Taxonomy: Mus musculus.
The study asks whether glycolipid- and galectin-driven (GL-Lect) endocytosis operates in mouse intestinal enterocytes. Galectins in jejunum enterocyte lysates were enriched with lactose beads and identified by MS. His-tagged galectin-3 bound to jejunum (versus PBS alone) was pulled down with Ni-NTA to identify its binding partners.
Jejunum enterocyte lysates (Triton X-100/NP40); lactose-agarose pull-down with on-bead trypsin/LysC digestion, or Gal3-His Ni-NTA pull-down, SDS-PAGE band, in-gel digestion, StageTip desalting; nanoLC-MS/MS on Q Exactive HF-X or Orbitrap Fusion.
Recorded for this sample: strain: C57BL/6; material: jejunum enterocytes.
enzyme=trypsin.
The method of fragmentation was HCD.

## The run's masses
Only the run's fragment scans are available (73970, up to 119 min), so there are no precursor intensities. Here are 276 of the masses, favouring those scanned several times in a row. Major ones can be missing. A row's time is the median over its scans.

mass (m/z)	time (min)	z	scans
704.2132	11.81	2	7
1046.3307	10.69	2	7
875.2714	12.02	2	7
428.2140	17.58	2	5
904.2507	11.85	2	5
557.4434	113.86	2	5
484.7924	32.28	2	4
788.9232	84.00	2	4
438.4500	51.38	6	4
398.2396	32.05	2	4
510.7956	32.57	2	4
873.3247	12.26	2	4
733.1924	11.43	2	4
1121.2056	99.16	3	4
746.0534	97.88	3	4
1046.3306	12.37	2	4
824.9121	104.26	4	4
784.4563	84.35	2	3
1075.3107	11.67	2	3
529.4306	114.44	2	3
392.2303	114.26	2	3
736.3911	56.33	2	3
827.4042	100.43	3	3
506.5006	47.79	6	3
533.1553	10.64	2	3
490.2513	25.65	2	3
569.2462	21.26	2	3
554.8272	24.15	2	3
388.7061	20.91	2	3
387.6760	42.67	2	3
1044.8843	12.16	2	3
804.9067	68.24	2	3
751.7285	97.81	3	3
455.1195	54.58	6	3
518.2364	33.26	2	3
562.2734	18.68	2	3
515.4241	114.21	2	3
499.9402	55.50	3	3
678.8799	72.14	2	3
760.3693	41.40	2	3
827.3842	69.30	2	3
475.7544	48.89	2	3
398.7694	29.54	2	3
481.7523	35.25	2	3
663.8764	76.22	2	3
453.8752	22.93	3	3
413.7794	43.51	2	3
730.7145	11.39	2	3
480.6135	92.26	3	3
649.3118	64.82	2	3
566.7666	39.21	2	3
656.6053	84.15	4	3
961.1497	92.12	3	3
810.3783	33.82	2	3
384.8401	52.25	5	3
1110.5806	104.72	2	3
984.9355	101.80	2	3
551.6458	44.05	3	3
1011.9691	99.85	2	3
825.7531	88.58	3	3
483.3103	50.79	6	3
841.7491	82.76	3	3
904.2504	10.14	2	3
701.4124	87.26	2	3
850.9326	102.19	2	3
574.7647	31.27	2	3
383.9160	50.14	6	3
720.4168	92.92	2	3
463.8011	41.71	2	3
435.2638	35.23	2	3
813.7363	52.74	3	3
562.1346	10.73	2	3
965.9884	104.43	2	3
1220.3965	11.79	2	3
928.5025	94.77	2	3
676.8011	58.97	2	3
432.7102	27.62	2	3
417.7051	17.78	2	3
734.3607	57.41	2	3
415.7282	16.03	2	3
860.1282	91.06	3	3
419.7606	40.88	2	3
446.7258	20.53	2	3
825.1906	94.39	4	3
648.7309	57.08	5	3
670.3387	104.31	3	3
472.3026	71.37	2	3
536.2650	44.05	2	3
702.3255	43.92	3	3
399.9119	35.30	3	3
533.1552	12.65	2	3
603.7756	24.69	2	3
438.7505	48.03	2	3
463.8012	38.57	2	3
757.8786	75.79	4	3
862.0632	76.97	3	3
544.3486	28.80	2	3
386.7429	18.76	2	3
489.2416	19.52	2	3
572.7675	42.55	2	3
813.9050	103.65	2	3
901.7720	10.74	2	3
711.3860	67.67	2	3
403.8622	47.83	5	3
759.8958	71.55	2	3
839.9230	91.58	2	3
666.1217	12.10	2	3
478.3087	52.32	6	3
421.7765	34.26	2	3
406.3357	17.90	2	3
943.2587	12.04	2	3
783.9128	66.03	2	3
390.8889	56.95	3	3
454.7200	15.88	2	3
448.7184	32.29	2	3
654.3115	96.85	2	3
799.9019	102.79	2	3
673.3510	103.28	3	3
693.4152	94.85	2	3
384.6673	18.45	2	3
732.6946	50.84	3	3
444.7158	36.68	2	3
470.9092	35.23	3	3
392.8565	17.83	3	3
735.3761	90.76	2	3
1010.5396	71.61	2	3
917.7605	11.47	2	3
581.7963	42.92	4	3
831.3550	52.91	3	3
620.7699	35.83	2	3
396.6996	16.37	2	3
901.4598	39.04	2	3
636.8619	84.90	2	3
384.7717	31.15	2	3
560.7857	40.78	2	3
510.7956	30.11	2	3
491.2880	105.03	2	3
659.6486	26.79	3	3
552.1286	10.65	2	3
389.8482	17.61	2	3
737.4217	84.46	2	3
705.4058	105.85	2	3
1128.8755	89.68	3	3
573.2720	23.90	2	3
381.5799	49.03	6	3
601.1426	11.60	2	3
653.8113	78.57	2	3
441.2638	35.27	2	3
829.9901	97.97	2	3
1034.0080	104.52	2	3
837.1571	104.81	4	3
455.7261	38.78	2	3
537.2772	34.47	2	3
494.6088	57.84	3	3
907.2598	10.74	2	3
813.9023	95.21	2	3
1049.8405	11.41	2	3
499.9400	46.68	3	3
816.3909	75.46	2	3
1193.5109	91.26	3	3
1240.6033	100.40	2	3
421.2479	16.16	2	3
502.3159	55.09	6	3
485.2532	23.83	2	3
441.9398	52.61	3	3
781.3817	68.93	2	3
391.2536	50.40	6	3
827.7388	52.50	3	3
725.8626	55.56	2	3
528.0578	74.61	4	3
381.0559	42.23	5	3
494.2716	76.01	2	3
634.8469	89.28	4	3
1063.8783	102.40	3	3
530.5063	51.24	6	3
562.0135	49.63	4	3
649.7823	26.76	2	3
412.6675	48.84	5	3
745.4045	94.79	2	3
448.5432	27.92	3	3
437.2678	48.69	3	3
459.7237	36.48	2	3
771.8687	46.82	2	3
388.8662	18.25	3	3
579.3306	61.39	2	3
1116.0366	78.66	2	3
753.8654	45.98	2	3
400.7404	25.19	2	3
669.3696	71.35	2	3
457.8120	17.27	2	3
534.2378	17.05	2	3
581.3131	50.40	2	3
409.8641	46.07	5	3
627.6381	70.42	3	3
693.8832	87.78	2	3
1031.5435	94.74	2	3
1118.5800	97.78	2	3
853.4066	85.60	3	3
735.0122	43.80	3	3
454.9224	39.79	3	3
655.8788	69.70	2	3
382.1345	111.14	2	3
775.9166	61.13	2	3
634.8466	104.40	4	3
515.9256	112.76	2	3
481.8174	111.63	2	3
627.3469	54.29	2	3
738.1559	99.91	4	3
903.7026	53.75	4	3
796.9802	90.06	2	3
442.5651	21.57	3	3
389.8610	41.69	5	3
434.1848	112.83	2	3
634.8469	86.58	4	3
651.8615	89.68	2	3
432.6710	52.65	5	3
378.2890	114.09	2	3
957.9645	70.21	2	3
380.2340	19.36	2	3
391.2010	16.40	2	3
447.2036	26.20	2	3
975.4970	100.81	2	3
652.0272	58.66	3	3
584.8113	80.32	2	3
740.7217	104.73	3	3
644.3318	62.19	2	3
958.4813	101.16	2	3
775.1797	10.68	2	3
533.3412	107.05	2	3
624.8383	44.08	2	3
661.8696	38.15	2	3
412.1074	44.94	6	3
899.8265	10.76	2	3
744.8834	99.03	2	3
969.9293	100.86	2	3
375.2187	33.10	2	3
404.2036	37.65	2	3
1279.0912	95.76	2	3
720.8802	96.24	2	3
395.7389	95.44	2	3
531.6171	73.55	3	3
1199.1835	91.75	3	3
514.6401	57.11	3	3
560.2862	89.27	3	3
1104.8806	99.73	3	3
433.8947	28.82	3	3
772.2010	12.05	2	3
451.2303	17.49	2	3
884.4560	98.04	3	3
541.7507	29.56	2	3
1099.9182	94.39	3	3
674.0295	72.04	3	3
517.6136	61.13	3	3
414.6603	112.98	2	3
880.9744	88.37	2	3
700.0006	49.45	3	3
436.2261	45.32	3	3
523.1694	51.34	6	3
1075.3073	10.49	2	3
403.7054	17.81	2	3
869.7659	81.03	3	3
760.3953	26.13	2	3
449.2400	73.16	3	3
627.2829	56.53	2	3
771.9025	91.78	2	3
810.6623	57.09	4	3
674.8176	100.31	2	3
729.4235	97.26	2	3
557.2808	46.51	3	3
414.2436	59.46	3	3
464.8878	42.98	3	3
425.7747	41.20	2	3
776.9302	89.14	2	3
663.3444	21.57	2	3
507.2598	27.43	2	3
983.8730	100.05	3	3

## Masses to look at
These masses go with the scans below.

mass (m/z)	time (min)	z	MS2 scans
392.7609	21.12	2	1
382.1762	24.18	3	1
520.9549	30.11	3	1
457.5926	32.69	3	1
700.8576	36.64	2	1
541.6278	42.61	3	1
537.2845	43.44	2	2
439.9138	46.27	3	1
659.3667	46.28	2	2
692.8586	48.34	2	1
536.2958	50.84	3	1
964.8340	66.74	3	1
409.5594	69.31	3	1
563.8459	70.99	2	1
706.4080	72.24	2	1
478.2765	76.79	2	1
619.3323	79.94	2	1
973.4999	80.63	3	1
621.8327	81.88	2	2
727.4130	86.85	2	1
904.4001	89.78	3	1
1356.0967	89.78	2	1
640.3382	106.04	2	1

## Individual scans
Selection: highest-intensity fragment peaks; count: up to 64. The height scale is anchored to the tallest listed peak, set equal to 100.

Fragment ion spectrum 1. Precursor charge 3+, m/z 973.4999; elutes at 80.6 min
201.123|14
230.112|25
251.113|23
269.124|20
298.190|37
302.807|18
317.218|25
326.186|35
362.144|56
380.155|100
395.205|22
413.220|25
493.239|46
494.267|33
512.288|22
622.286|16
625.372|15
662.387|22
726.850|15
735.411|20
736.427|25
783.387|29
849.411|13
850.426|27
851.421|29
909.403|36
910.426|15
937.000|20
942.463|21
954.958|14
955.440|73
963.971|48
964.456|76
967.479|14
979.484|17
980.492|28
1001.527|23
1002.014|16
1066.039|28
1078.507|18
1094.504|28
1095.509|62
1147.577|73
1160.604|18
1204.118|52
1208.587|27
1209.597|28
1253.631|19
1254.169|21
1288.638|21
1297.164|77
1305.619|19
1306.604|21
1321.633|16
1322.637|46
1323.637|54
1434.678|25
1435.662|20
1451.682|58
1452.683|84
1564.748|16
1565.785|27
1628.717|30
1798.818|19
Marked peaks:
y12++: 662.387
y16++: 937.000
y17++: 1001.527
y18++: 1066.039
y19++: 1147.577
y20++: 1204.118
y21++: 1253.631
y22++: 1297.164
b2: 326.186
b3: 413.220
b4: 512.288
b5: 625.372
y22-NH3++: 1288.638
b3-H2O: 395.205
a2: 298.190
Leading candidate: (+26)-IWSVIYEENC(cam)FKPQTIQRPLASGR
ID confidence: long shot, 30%
Alternatives: none found

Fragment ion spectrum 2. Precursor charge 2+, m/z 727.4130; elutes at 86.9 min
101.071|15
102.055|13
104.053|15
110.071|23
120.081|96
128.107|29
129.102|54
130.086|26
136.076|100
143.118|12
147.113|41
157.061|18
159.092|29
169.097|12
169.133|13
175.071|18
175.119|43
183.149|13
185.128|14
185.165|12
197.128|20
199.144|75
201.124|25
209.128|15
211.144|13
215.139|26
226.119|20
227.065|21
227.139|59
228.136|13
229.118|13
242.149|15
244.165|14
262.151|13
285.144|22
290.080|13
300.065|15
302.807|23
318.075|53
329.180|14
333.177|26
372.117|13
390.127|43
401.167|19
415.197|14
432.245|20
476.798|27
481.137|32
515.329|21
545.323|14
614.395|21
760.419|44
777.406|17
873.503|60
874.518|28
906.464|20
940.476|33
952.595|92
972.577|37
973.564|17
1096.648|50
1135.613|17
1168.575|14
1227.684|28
Marked peaks:
y1: 175.119
y5: 515.329
y6: 614.395
y9: 952.595
y9++: 476.798
y11: 1096.648
y12: 1227.684
b2: 227.139
b4: 415.197
b2-H2O: 209.128
a2: 199.144
int(VAA): 242.149
Imm-Q: 101.071
Imm-M: 104.053
Leading candidate: (ac)-ALMGSPQLVAAVVR
ID confidence: likely, 80%
Alternatives: none found

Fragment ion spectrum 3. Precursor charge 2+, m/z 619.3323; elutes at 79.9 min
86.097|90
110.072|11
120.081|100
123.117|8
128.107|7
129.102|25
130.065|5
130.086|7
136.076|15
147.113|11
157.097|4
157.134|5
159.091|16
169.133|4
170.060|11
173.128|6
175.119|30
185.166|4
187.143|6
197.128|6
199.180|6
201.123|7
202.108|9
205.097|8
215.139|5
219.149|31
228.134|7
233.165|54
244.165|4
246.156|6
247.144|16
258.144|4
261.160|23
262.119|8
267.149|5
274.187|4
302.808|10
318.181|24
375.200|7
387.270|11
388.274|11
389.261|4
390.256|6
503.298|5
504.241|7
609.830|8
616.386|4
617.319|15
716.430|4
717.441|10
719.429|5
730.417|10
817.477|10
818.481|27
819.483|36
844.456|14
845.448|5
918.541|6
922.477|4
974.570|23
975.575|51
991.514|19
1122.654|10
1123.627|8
Marked peaks:
y1: 175.119
y2: 246.156
y3: 375.200
y4: 504.241
y5: 617.319
y6: 730.417
y7: 844.456
y8: 991.514
b2: 247.144
b7-H2O: 845.448
a2: 219.149
Imm-L/I: 86.097
Imm-F: 120.081
Leading candidate: VFFNILEEAR
ID confidence: near certain, 99%
Alternatives: none found

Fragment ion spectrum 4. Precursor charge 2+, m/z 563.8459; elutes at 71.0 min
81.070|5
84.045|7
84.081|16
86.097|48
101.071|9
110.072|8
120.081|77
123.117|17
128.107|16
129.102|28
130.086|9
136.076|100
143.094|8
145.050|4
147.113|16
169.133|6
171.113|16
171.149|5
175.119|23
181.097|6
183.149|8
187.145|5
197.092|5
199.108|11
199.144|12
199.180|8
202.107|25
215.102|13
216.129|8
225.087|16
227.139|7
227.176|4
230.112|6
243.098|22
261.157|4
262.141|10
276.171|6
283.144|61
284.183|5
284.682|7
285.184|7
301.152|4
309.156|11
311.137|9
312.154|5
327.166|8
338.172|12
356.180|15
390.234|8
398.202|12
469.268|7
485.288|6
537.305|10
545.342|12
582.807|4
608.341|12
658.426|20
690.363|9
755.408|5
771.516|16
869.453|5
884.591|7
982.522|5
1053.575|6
Marked peaks:
y1: 175.119
y5: 658.426
y6: 771.516
y7: 884.591
b2: 243.098
b3: 356.180
b4: 469.268
b2-H2O: 225.087
b3-H2O: 338.172
a2: 215.102
Imm-E-H2O: 84.045
Imm-K-NH3: 84.081
Imm-L/I: 86.097
Leading candidate: (ac)-AELLEIIKR
ID confidence: likely, 75%
Alternatives: none found

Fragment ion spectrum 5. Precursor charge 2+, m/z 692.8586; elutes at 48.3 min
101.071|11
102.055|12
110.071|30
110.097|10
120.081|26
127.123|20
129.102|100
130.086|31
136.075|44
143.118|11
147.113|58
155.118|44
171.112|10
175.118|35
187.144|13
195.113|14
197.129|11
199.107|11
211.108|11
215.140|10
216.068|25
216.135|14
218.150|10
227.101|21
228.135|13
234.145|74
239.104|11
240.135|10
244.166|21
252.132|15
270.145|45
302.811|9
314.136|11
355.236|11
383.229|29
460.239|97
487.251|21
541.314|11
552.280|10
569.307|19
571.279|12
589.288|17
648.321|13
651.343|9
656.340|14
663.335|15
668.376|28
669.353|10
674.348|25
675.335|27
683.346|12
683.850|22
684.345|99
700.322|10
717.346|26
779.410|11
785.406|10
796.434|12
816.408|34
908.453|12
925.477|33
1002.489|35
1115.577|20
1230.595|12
Marked peaks:
y1: 147.113
y2: 234.145
y4: 460.239
y5: 589.288
y6: 717.346
y7: 816.408
y8: 1002.489
y9: 1115.577
y10: 1230.595
b1: 155.118
b2: 270.145
b3: 383.229
b4: 569.307
b5: 668.376
b6: 796.434
b7: 925.477
y1-H2O: 129.102
y1-NH3: 130.086
y2-H2O: 216.135
b2-H2O: 252.132
b4-NH3: 552.280
b5-NH3: 651.343
b6-NH3: 779.410
b7-NH3: 908.453
a1: 127.123
a3: 355.236
a4: 541.314
precursor-H2O++: 683.850
precursor-NH3++: 684.345
int(EP-CO): 199.107
int(EP): 227.101
int(VQ): 228.135
int(PES): 314.136
Imm-Q: 101.071
Imm-E: 102.055
Leading candidate: (+26)-KDIWVQEPESK
ID confidence: very likely, 90%
Alternatives: none found

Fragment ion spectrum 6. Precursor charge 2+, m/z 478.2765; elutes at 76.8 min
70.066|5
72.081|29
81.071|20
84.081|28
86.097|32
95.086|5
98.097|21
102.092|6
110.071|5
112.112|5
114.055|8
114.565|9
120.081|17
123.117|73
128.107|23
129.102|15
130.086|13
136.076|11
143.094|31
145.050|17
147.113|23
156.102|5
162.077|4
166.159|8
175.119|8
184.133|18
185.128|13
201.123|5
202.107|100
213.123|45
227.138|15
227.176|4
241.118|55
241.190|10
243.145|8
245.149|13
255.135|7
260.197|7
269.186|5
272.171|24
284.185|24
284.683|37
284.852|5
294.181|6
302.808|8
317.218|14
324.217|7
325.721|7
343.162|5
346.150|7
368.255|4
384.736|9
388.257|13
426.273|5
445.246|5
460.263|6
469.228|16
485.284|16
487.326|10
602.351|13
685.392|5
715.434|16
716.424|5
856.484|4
Marked peaks:
y1: 147.113
y2: 260.197
y3: 317.218
y4: 388.257
y5: 487.326
y6: 602.351
y7: 715.434
b2: 241.118
b4: 469.228
y1-H2O: 129.102
y1-NH3: 130.086
a1: 98.097
a2: 213.123
int(DVAG): 343.162
Imm-V: 72.081
Imm-K-NH3: 84.081
Imm-L/I: 86.097
Leading candidate: (+26)-VDLDVAGLK
ID confidence: very likely, 85%
Alternatives: none found

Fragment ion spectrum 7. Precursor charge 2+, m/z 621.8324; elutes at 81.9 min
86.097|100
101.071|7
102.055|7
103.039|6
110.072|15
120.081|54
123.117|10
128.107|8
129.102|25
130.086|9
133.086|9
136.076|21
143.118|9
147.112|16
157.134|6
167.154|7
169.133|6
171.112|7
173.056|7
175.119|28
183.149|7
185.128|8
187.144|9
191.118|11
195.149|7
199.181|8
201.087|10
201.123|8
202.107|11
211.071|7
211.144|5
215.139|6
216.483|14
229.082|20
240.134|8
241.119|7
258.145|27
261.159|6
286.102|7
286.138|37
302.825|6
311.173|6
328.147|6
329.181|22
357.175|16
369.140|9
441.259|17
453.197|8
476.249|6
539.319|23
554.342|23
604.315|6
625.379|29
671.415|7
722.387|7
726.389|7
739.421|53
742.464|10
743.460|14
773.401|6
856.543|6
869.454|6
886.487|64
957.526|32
Marked peaks:
y1: 175.119
y3: 441.259
y4: 554.342
y5: 625.379
y6: 739.421
y7: 886.487
y8: 957.526
b2: 173.056
b3: 286.138
b4: 357.175
y6-NH3: 722.387
a3: 258.145
a4: 329.181
int(GL-CO): 143.118
int(LA-CO): 157.134
int(GL): 171.112
int(LA): 185.128
Imm-L/I: 86.097
Imm-H: 110.072
Imm-F: 120.081
Leading candidate: DGLAFNALIH(ox)R
ID confidence: likely, 75%
Alternatives: none found

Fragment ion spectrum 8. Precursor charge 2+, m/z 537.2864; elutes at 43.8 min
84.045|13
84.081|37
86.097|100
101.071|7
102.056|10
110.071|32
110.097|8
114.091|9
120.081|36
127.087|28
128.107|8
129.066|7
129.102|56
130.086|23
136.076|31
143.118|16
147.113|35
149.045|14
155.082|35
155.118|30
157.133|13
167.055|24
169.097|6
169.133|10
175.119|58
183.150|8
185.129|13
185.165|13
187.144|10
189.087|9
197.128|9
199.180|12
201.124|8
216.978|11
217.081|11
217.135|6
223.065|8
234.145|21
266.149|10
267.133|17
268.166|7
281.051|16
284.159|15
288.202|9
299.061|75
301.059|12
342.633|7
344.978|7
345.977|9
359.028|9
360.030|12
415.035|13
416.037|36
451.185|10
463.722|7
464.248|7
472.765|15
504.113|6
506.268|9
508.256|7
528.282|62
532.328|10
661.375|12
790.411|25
Marked peaks: no assignments
Leading candidate: no peptide assigned

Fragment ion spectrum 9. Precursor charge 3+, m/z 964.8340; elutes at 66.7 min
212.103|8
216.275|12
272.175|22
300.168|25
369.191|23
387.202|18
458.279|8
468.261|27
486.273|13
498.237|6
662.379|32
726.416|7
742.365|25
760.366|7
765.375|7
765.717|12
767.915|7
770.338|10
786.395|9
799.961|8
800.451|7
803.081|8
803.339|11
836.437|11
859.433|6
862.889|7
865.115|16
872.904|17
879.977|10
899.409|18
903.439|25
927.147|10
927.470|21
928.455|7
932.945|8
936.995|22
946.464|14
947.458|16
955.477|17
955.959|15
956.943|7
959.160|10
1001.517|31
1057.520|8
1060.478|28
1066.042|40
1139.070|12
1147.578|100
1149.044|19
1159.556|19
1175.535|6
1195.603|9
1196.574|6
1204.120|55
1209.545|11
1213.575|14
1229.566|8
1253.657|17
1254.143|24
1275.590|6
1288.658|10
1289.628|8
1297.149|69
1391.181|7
Marked peaks:
y12++: 662.379
y13++: 726.416
y14++: 799.961
y15++: 879.977
y16++: 936.995
y17++: 1001.517
y18++: 1066.042
y19++: 1147.578
y20++: 1204.120
y21++: 1253.657
y22++: 1297.149
y22+++: 865.115
b2: 300.168
b3: 387.202
b4: 486.273
b19++: 1195.603
y18-NH3++: 1057.520
y19-NH3++: 1139.070
y22-NH3++: 1288.658
b3-H2O: 369.191
b4-H2O: 468.261
a2: 272.175
a4: 458.279
precursor-NH3+++: 959.160
Leading candidate: IWSVIYEENC(cam)FKPQTIQRPLASGR
ID confidence: near certain, 99%
Alternatives: none found

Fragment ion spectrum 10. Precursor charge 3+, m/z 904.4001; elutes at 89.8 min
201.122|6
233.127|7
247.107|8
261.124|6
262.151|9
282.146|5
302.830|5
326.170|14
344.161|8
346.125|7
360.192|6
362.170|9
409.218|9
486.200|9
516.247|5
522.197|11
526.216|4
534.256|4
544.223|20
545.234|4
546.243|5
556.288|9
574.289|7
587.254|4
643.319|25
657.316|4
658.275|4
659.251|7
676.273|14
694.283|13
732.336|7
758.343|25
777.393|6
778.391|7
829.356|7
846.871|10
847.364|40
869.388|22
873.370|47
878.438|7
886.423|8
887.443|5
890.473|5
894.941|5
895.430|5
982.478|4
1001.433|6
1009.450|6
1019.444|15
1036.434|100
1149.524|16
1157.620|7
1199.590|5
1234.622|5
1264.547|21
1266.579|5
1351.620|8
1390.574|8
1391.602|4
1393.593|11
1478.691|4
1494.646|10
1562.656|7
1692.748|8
Marked peaks:
y2: 262.151
y3: 409.218
y4: 556.288
y5: 643.319
y6: 758.343
y7: 873.370
y8: 1036.434
y9: 1149.524
y10: 1264.547
y11: 1393.593
y12: 1494.646
y14: 1692.748
y14++: 846.871
y17++: 1009.450
b5: 534.256
b6: 694.283
b9: 1019.444
b14: 1562.656
b5-H2O: 516.247
b6-H2O: 676.273
b8-H2O: 886.423
b9-H2O: 1001.433
int(PY-CO): 233.127
int(PY): 261.124
int(PLD): 326.170
int(TPY-H2O): 344.161
int(TED): 346.125
int(TPY): 362.170
int(C(cam)PLD): 486.200
int(PYTC(cam)): 522.197
int(PTTED): 544.223
int(PYTC(cam)PL): 732.336
Leading candidate: ATPYTC(cam)PLDPTTEDIYDDSFFSR
ID confidence: near certain, 99%
Alternatives: none found

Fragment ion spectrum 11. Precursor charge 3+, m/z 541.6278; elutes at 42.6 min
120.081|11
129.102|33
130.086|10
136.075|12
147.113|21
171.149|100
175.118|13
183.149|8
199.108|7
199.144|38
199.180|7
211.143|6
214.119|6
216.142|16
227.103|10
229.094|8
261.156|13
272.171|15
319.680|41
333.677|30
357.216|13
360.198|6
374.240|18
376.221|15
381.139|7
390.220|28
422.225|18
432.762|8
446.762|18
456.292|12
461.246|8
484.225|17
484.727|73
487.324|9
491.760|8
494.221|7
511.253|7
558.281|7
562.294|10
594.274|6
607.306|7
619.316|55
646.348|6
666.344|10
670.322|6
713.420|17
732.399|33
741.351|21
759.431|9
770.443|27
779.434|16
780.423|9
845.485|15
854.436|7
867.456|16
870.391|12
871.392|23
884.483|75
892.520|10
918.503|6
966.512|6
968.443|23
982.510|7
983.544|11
Marked peaks:
y1: 175.118
y4: 558.281
y8: 982.510
y8++: 491.760
b9: 966.512
y7-H2O: 867.456
b2-H2O++: 120.081
Leading candidate: KQVEGVPDLVHVM(ox)R
ID confidence: very likely, 90%
Alternatives: none found
Probable second peptide in the scan: VVNGPEILNK/2 at m/z 541.81, with y1 147.113, b2 199.144, y2 261.156, y3 374.240, y4 487.324, y6 713.420, y7 770.443, y8 884.483, y9 983.544

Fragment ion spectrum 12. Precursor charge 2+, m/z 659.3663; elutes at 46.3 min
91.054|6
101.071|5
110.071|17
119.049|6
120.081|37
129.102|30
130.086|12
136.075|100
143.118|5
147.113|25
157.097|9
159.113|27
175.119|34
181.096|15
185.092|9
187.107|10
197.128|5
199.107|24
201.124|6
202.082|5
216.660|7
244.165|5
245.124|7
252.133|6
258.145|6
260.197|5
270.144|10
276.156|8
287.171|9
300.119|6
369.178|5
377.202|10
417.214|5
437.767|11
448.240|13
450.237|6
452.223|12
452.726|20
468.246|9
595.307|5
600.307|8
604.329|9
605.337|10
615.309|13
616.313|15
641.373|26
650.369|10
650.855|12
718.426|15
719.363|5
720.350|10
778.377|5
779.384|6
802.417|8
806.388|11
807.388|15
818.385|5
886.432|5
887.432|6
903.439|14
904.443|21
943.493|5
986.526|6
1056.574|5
Marked peaks:
y1: 175.119
y6: 718.426
y7++: 437.767
b3: 202.082
b6: 600.307
b9: 943.493
b10: 1056.574
y2-NH3: 245.124
y8-NH3: 986.526
precursor-H2O++: 650.369
precursor-NH3++: 650.855
Imm-F: 120.081
Leading candidate: SGGIERPFVLSR
ID confidence: near certain, 99%
Alternatives: none found

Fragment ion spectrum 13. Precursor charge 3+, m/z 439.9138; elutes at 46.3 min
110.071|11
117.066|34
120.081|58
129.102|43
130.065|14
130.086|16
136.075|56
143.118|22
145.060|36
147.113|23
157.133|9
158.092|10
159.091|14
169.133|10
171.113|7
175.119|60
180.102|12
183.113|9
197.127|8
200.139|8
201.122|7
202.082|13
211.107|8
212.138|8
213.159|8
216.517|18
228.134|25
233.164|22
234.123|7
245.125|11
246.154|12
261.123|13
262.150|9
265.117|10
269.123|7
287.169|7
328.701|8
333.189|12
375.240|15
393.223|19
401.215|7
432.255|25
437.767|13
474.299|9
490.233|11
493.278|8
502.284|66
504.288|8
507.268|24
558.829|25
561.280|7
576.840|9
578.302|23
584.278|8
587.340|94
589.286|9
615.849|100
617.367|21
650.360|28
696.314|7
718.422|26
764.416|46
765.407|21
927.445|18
Same neutral mass as scan 12, at another charge and at about the same time. Recurring here: that scan's b3, y1, y6 and y7++.
Marked peaks:
y1: 175.119
y2: 262.150
y4: 474.299
y6: 718.422
y7++: 437.767
y8++: 502.284
y9++: 558.829
y10++: 587.340
y11++: 615.849
b2: 145.060
b3: 202.082
y1-NH3: 158.092
y2-NH3: 245.125
y8-H2O++: 493.278
a2: 117.066
int(GI-CO): 143.118
int(GI): 171.113
int(LS-H2O): 183.113
int(LS): 201.122
int(VL): 213.159
int(GGI): 228.134
Imm-F: 120.081
Leading candidate: SGGIERPFVLSR
ID confidence: near certain, 99%
Alternatives: none found
Probable second peptide in the scan: IM(ox)KYWANFAR/3 at m/z 439.23, with y2 246.154, y3 393.223, y4 507.268, y5 578.302, y7 927.445

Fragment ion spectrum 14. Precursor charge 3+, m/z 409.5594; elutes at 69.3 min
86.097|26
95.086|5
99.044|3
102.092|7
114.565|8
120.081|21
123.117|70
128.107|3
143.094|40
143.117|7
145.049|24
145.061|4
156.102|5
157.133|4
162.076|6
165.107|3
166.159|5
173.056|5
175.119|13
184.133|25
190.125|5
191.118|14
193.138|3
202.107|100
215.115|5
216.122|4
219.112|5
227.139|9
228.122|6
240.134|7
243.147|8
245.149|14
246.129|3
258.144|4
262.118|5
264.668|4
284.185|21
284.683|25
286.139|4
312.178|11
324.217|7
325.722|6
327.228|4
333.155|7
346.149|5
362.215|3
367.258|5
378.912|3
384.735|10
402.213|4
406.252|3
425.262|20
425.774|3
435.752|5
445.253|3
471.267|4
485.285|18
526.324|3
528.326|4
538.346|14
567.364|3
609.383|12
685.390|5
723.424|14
Marked peaks:
y1: 175.119
y2: 312.178
y3: 425.262
y4: 538.346
y5: 609.383
y6: 723.424
y6++: 362.215
y7++: 435.752
y8++: 471.267
b2: 173.056
b3: 286.139
a2: 145.061
a3: 258.144
int(AFN): 333.155
Imm-L/I: 86.097
Imm-F: 120.081
Leading candidate: DGLAFNALIHR
ID confidence: near certain, 99%
Alternatives: none found

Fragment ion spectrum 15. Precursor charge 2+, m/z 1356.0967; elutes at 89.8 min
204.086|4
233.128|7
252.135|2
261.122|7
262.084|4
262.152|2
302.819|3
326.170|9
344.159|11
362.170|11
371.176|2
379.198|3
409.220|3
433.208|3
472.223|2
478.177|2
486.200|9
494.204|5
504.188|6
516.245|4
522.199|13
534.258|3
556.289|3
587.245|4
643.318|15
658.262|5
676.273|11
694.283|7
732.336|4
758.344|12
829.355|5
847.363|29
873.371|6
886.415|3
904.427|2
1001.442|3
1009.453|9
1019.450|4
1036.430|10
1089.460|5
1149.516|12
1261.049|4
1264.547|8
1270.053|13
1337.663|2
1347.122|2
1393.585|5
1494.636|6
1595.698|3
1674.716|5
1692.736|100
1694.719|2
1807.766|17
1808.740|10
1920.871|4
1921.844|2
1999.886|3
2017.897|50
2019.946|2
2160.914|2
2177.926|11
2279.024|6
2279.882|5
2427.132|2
The same neutral mass as scan 10, at another charge and at about the same time. Recurring here: scan 10's y7, y8, y9, y10, y11, y12, y14 and y17++.
Marked peaks:
y2: 262.152
y3: 409.220
y4: 556.289
y5: 643.318
y6: 758.344
y7: 873.371
y8: 1036.430
y9: 1149.516
y10: 1264.547
y11: 1393.585
y12: 1494.636
y13: 1595.698
y14: 1692.736
y15: 1807.766
y16: 1920.871
y17: 2017.897
y17++: 1009.453
y18: 2177.926
y18++: 1089.460
y21++: 1270.053
b4: 433.208
b5: 534.258
b6: 694.283
b8: 904.427
b9: 1019.450
y14-H2O: 1674.716
y17-H2O: 1999.886
y18-NH3: 2160.914
y21-H2O++: 1261.049
b3-H2O: 252.135
b5-H2O: 516.245
b6-H2O: 676.273
b8-H2O: 886.415
b9-H2O: 1001.442
int(PY-CO): 233.128
int(PY): 261.122
int(TC(cam)): 262.084
int(PLD): 326.170
int(TPY-H2O): 344.159
int(TPY): 362.170
int(C(cam)PL): 371.176
int(TC(cam)PL): 472.223
int(C(cam)PLD): 486.200
int(PYTC(cam)): 522.199
int(PYTC(cam)PL): 732.336
Leading candidate: ATPYTC(cam)PLDPTTEDIYDDSFFSR
ID confidence: near certain, 99%
Alternatives: none found

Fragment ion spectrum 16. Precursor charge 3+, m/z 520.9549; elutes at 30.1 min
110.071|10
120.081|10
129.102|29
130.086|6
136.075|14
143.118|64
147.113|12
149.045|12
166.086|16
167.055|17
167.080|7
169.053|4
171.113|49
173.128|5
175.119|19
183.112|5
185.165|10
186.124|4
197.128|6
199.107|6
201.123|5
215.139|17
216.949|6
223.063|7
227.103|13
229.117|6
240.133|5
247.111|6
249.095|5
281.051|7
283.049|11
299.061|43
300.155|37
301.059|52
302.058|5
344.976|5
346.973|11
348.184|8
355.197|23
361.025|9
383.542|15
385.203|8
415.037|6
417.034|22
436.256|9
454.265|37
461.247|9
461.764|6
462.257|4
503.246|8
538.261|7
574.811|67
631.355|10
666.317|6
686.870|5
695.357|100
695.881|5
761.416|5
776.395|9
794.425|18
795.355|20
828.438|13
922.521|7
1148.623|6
Marked peaks:
y1: 175.119
y4: 461.247
y6: 695.357
y6++: 348.184
y7: 794.425
y8: 922.521
y8++: 461.764
y10: 1148.623
y10++: 574.811
y11++: 631.355
y12++: 695.881
b2: 171.113
b3: 300.155
y12-H2O++: 686.870
a2: 143.118
int(VP): 197.128
int(PE-CO): 199.107
int(VE-CO): 201.123
int(PE): 227.103
int(VE): 229.117
int(PEK): 355.197
int(PEKV): 454.265
Imm-H: 110.071
Leading candidate: AVEIPEKVPHSQAR
ID confidence: near certain, 99%
Alternatives: none found

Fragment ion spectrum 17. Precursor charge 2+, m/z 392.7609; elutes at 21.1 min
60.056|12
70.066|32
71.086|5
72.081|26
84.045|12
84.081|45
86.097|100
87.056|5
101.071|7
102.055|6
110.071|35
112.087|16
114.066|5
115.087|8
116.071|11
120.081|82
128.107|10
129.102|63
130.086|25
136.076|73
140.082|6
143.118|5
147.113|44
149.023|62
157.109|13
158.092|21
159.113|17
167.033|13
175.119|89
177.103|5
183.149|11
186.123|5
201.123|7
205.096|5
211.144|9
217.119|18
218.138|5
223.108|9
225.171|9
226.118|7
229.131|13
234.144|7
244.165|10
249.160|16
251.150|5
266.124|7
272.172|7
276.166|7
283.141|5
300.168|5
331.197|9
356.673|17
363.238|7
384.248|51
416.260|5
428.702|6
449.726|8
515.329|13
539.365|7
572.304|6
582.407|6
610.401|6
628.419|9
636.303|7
Marked peaks:
y1: 175.119
y4: 416.260
y5: 515.329
y6: 628.419
b5: 539.365
b6: 610.401
y1-H2O: 157.109
y1-NH3: 158.092
y2-NH3: 229.131
y3-NH3: 300.168
a6: 582.407
precursor-NH3++: 384.248
Imm-V: 72.081
Imm-L/I: 86.097
Imm-R-NH3: 112.087
Leading candidate: RIVVAAR
ID confidence: near certain, 99%
Alternatives: none found

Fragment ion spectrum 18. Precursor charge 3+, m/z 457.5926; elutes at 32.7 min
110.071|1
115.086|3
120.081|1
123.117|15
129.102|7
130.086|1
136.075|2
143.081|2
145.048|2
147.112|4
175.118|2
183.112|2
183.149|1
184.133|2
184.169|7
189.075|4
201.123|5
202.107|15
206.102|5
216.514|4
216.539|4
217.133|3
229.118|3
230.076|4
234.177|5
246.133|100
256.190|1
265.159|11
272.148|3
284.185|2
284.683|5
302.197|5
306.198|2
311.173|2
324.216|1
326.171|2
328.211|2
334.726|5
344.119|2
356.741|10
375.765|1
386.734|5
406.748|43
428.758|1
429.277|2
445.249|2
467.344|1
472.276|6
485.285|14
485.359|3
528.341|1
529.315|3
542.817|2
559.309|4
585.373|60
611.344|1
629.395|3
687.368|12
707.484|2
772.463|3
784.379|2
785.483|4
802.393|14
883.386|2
Marked peaks:
y1: 147.112
y4: 429.277
y5: 528.341
y6: 629.395
y8: 785.483
y11++: 542.817
b2: 143.081
y1-H2O: 129.102
y1-NH3: 130.086
y6-H2O++: 306.198
a2: 115.086
Leading candidate: AAGSGELGVTVKGPK
ID confidence: very likely, 90%
Alternatives: none found
Probable second peptide in the scan: IDGASPLDK/2 at m/z 458.24, with b2 229.118, y4 472.276, y5 559.309, y7 687.368, y8 802.393

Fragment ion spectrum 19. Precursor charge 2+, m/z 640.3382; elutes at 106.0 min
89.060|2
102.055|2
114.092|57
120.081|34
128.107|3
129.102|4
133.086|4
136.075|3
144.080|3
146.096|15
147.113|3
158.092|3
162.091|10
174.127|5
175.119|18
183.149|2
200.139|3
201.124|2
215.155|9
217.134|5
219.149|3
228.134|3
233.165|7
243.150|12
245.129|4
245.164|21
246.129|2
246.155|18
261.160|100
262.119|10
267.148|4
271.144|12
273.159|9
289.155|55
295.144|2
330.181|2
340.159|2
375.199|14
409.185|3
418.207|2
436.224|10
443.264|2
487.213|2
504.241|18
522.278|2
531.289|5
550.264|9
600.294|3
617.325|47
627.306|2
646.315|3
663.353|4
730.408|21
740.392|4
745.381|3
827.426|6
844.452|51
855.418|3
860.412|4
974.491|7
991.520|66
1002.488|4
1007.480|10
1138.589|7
Against scan 3, the neutral mass is about 42.01 Da heavier. Recurring here: scan 3's y1, y2, y3, y4, y5, y6, y7 and y8. Shifted by that mass: scan 3's b2 to 289.155.
Marked peaks:
y1: 175.119
y2: 246.155
y3: 375.199
y4: 504.241
y5: 617.325
y6: 730.408
y7: 844.452
y8: 991.520
y9: 1138.589
b2: 289.155
b3: 436.224
b4: 550.264
b5: 663.353
y1-NH3: 158.092
y4-NH3: 487.213
y5-NH3: 600.294
y7-NH3: 827.426
y8-NH3: 974.491
b2-H2O: 271.144
a1: 114.092
a2: 261.160
int(NI-CO): 200.139
int(NI): 228.134
int(FN): 262.119
int(FF-CO): 267.148
int(FF): 295.144
int(FFN): 409.185
Imm-E: 102.055
Imm-F: 120.081
Leading candidate: (ac)-VFFNILEEAR
ID confidence: likely, 80%
Alternatives: none found

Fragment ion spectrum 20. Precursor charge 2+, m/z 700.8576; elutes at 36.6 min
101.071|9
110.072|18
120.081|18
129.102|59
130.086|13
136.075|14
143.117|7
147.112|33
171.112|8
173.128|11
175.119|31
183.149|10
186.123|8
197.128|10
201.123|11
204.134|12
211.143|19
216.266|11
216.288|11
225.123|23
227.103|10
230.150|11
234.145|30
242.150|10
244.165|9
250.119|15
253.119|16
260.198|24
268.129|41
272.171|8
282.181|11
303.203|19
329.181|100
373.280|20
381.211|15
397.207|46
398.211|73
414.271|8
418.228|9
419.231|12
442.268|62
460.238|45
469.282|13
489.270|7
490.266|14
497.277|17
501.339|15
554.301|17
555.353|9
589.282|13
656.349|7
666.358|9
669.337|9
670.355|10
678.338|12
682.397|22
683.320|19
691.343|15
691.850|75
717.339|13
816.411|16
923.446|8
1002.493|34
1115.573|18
Relative to scan 5, this peptide measures about 16.00 Da heavier. Shared peaks include scan 5's y1, y2, y4, y5, y6, y7, y8 and y9. Shifted by that mass: scan 5's b1 to 171.112.
Marked peaks:
y1: 147.112
y2: 234.145
y4: 460.238
y5: 589.282
y6: 717.339
y7: 816.411
y8: 1002.493
y9: 1115.573
b1: 171.112
y1-H2O: 129.102
y1-NH3: 130.086
b2-H2O: 268.129
b3-H2O: 381.211
b5-H2O: 666.358
a1: 143.117
precursor-H2O++: 691.850
Imm-Q: 101.071
Leading candidate: (ac)-KDIWVQEPESK
ID confidence: very likely, 90%
Alternatives: none found

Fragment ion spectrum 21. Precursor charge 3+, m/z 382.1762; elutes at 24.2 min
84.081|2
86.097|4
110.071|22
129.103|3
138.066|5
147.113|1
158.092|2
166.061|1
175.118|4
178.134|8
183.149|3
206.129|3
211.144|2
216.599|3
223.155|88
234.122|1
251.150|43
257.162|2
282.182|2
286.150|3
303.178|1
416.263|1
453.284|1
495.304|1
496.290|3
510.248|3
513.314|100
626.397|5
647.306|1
Marked peaks:
y1: 175.118
y4: 510.248
y5: 647.306
y1-NH3: 158.092
Imm-L/I: 86.097
Imm-H: 110.071
Leading candidate: SC(cam)HLHGFMR
ID confidence: very likely, 90%
Alternatives: none found
Probable second peptide in the scan: HIPIAGR/2 at m/z 382.23, with b2 251.150, y3 303.178, y4 416.263, y5 513.314, y6 626.397

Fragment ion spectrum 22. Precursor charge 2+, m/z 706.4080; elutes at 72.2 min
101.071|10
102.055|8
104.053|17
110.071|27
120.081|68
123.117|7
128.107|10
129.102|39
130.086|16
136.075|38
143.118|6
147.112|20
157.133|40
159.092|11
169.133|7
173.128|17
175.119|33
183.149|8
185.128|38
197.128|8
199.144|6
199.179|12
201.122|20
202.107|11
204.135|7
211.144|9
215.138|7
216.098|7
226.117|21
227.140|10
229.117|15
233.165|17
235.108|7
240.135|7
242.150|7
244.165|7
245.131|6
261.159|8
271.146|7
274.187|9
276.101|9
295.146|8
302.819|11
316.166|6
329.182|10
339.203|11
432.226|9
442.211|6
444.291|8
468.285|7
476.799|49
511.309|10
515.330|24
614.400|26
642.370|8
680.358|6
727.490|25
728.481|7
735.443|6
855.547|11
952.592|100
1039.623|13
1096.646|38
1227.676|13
Marked peaks:
y1: 175.119
y2: 274.187
y4: 444.291
y5: 515.330
y6: 614.400
y7: 727.490
y8: 855.547
y9: 952.592
y9++: 476.799
y10: 1039.623
y11: 1096.646
y12: 1227.676
b2: 185.128
b3: 316.166
y9-NH3++: 468.285
y10-H2O++: 511.309
b5-H2O: 442.211
a2: 157.133
int(VV): 199.144
int(PQ): 226.117
int(QL): 242.150
int(LM): 245.131
int(MGS): 276.101
int(PQL): 339.203
Imm-Q: 101.071
Imm-M: 104.053
Leading candidate: ALMGSPQLVAAVVR
ID confidence: near certain, 99%
Alternatives: none found

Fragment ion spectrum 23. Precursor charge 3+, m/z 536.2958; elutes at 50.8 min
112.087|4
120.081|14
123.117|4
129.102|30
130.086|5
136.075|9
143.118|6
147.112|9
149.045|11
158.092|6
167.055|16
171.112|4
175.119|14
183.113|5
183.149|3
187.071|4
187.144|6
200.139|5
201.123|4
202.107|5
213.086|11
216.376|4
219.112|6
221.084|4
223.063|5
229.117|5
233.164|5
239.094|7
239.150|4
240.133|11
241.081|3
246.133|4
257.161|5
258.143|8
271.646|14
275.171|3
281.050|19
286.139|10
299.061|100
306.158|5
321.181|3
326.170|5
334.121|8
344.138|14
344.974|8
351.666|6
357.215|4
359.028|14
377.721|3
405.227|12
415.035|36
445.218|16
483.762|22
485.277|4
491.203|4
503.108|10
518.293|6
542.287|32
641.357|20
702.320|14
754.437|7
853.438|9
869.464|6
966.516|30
Marked peaks:
y1: 175.119
y2: 306.158
y3: 405.227
y6: 754.437
y6++: 377.721
y7: 869.464
b2: 257.161
b4: 485.277
b5: 542.287
b5++: 271.646
b6: 641.357
b6++: 321.181
b8: 853.438
b9: 966.516
b9++: 483.762
y1-NH3: 158.092
b2-H2O: 239.150
b2-NH3: 240.133
b2-H2O++: 120.081
int(VEG): 286.139
int(PDL): 326.170
Imm-R-NH3: 112.087
Leading candidate: KQVEGVPDLVHVMR
ID confidence: near certain, 99%
Alternatives: none found

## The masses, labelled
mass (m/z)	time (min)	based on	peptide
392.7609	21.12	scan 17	RIVVAAR
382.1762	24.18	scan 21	SC(cam)HLHGFMR
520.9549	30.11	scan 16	AVEIPEKVPHSQAR
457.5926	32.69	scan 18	AAGSGELGVTVKGPK
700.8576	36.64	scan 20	(ac)-KDIWVQEPESK
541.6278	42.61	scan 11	KQVEGVPDLVHVM(ox)R
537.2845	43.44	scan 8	unknown
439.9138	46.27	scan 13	SGGIERPFVLSR
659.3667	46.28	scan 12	SGGIERPFVLSR
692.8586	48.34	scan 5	(+26)-KDIWVQEPESK
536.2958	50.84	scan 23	KQVEGVPDLVHVMR
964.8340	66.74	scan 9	IWSVIYEENC(cam)FKPQTIQRPLASGR
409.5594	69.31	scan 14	DGLAFNALIHR
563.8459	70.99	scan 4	(ac)-AELLEIIKR (uncertain)
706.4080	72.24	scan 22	ALMGSPQLVAAVVR
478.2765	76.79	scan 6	(+26)-VDLDVAGLK
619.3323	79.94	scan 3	VFFNILEEAR
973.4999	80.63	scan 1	(+26)-IWSVIYEENC(cam)FKPQTIQRPLASGR (only a guess)
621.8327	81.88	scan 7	DGLAFNALIH(ox)R (uncertain)
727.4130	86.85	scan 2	(ac)-ALMGSPQLVAAVVR (uncertain)
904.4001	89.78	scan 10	ATPYTC(cam)PLDPTTEDIYDDSFFSR
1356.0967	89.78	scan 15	ATPYTC(cam)PLDPTTEDIYDDSFFSR
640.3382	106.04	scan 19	(ac)-VFFNILEEAR (uncertain)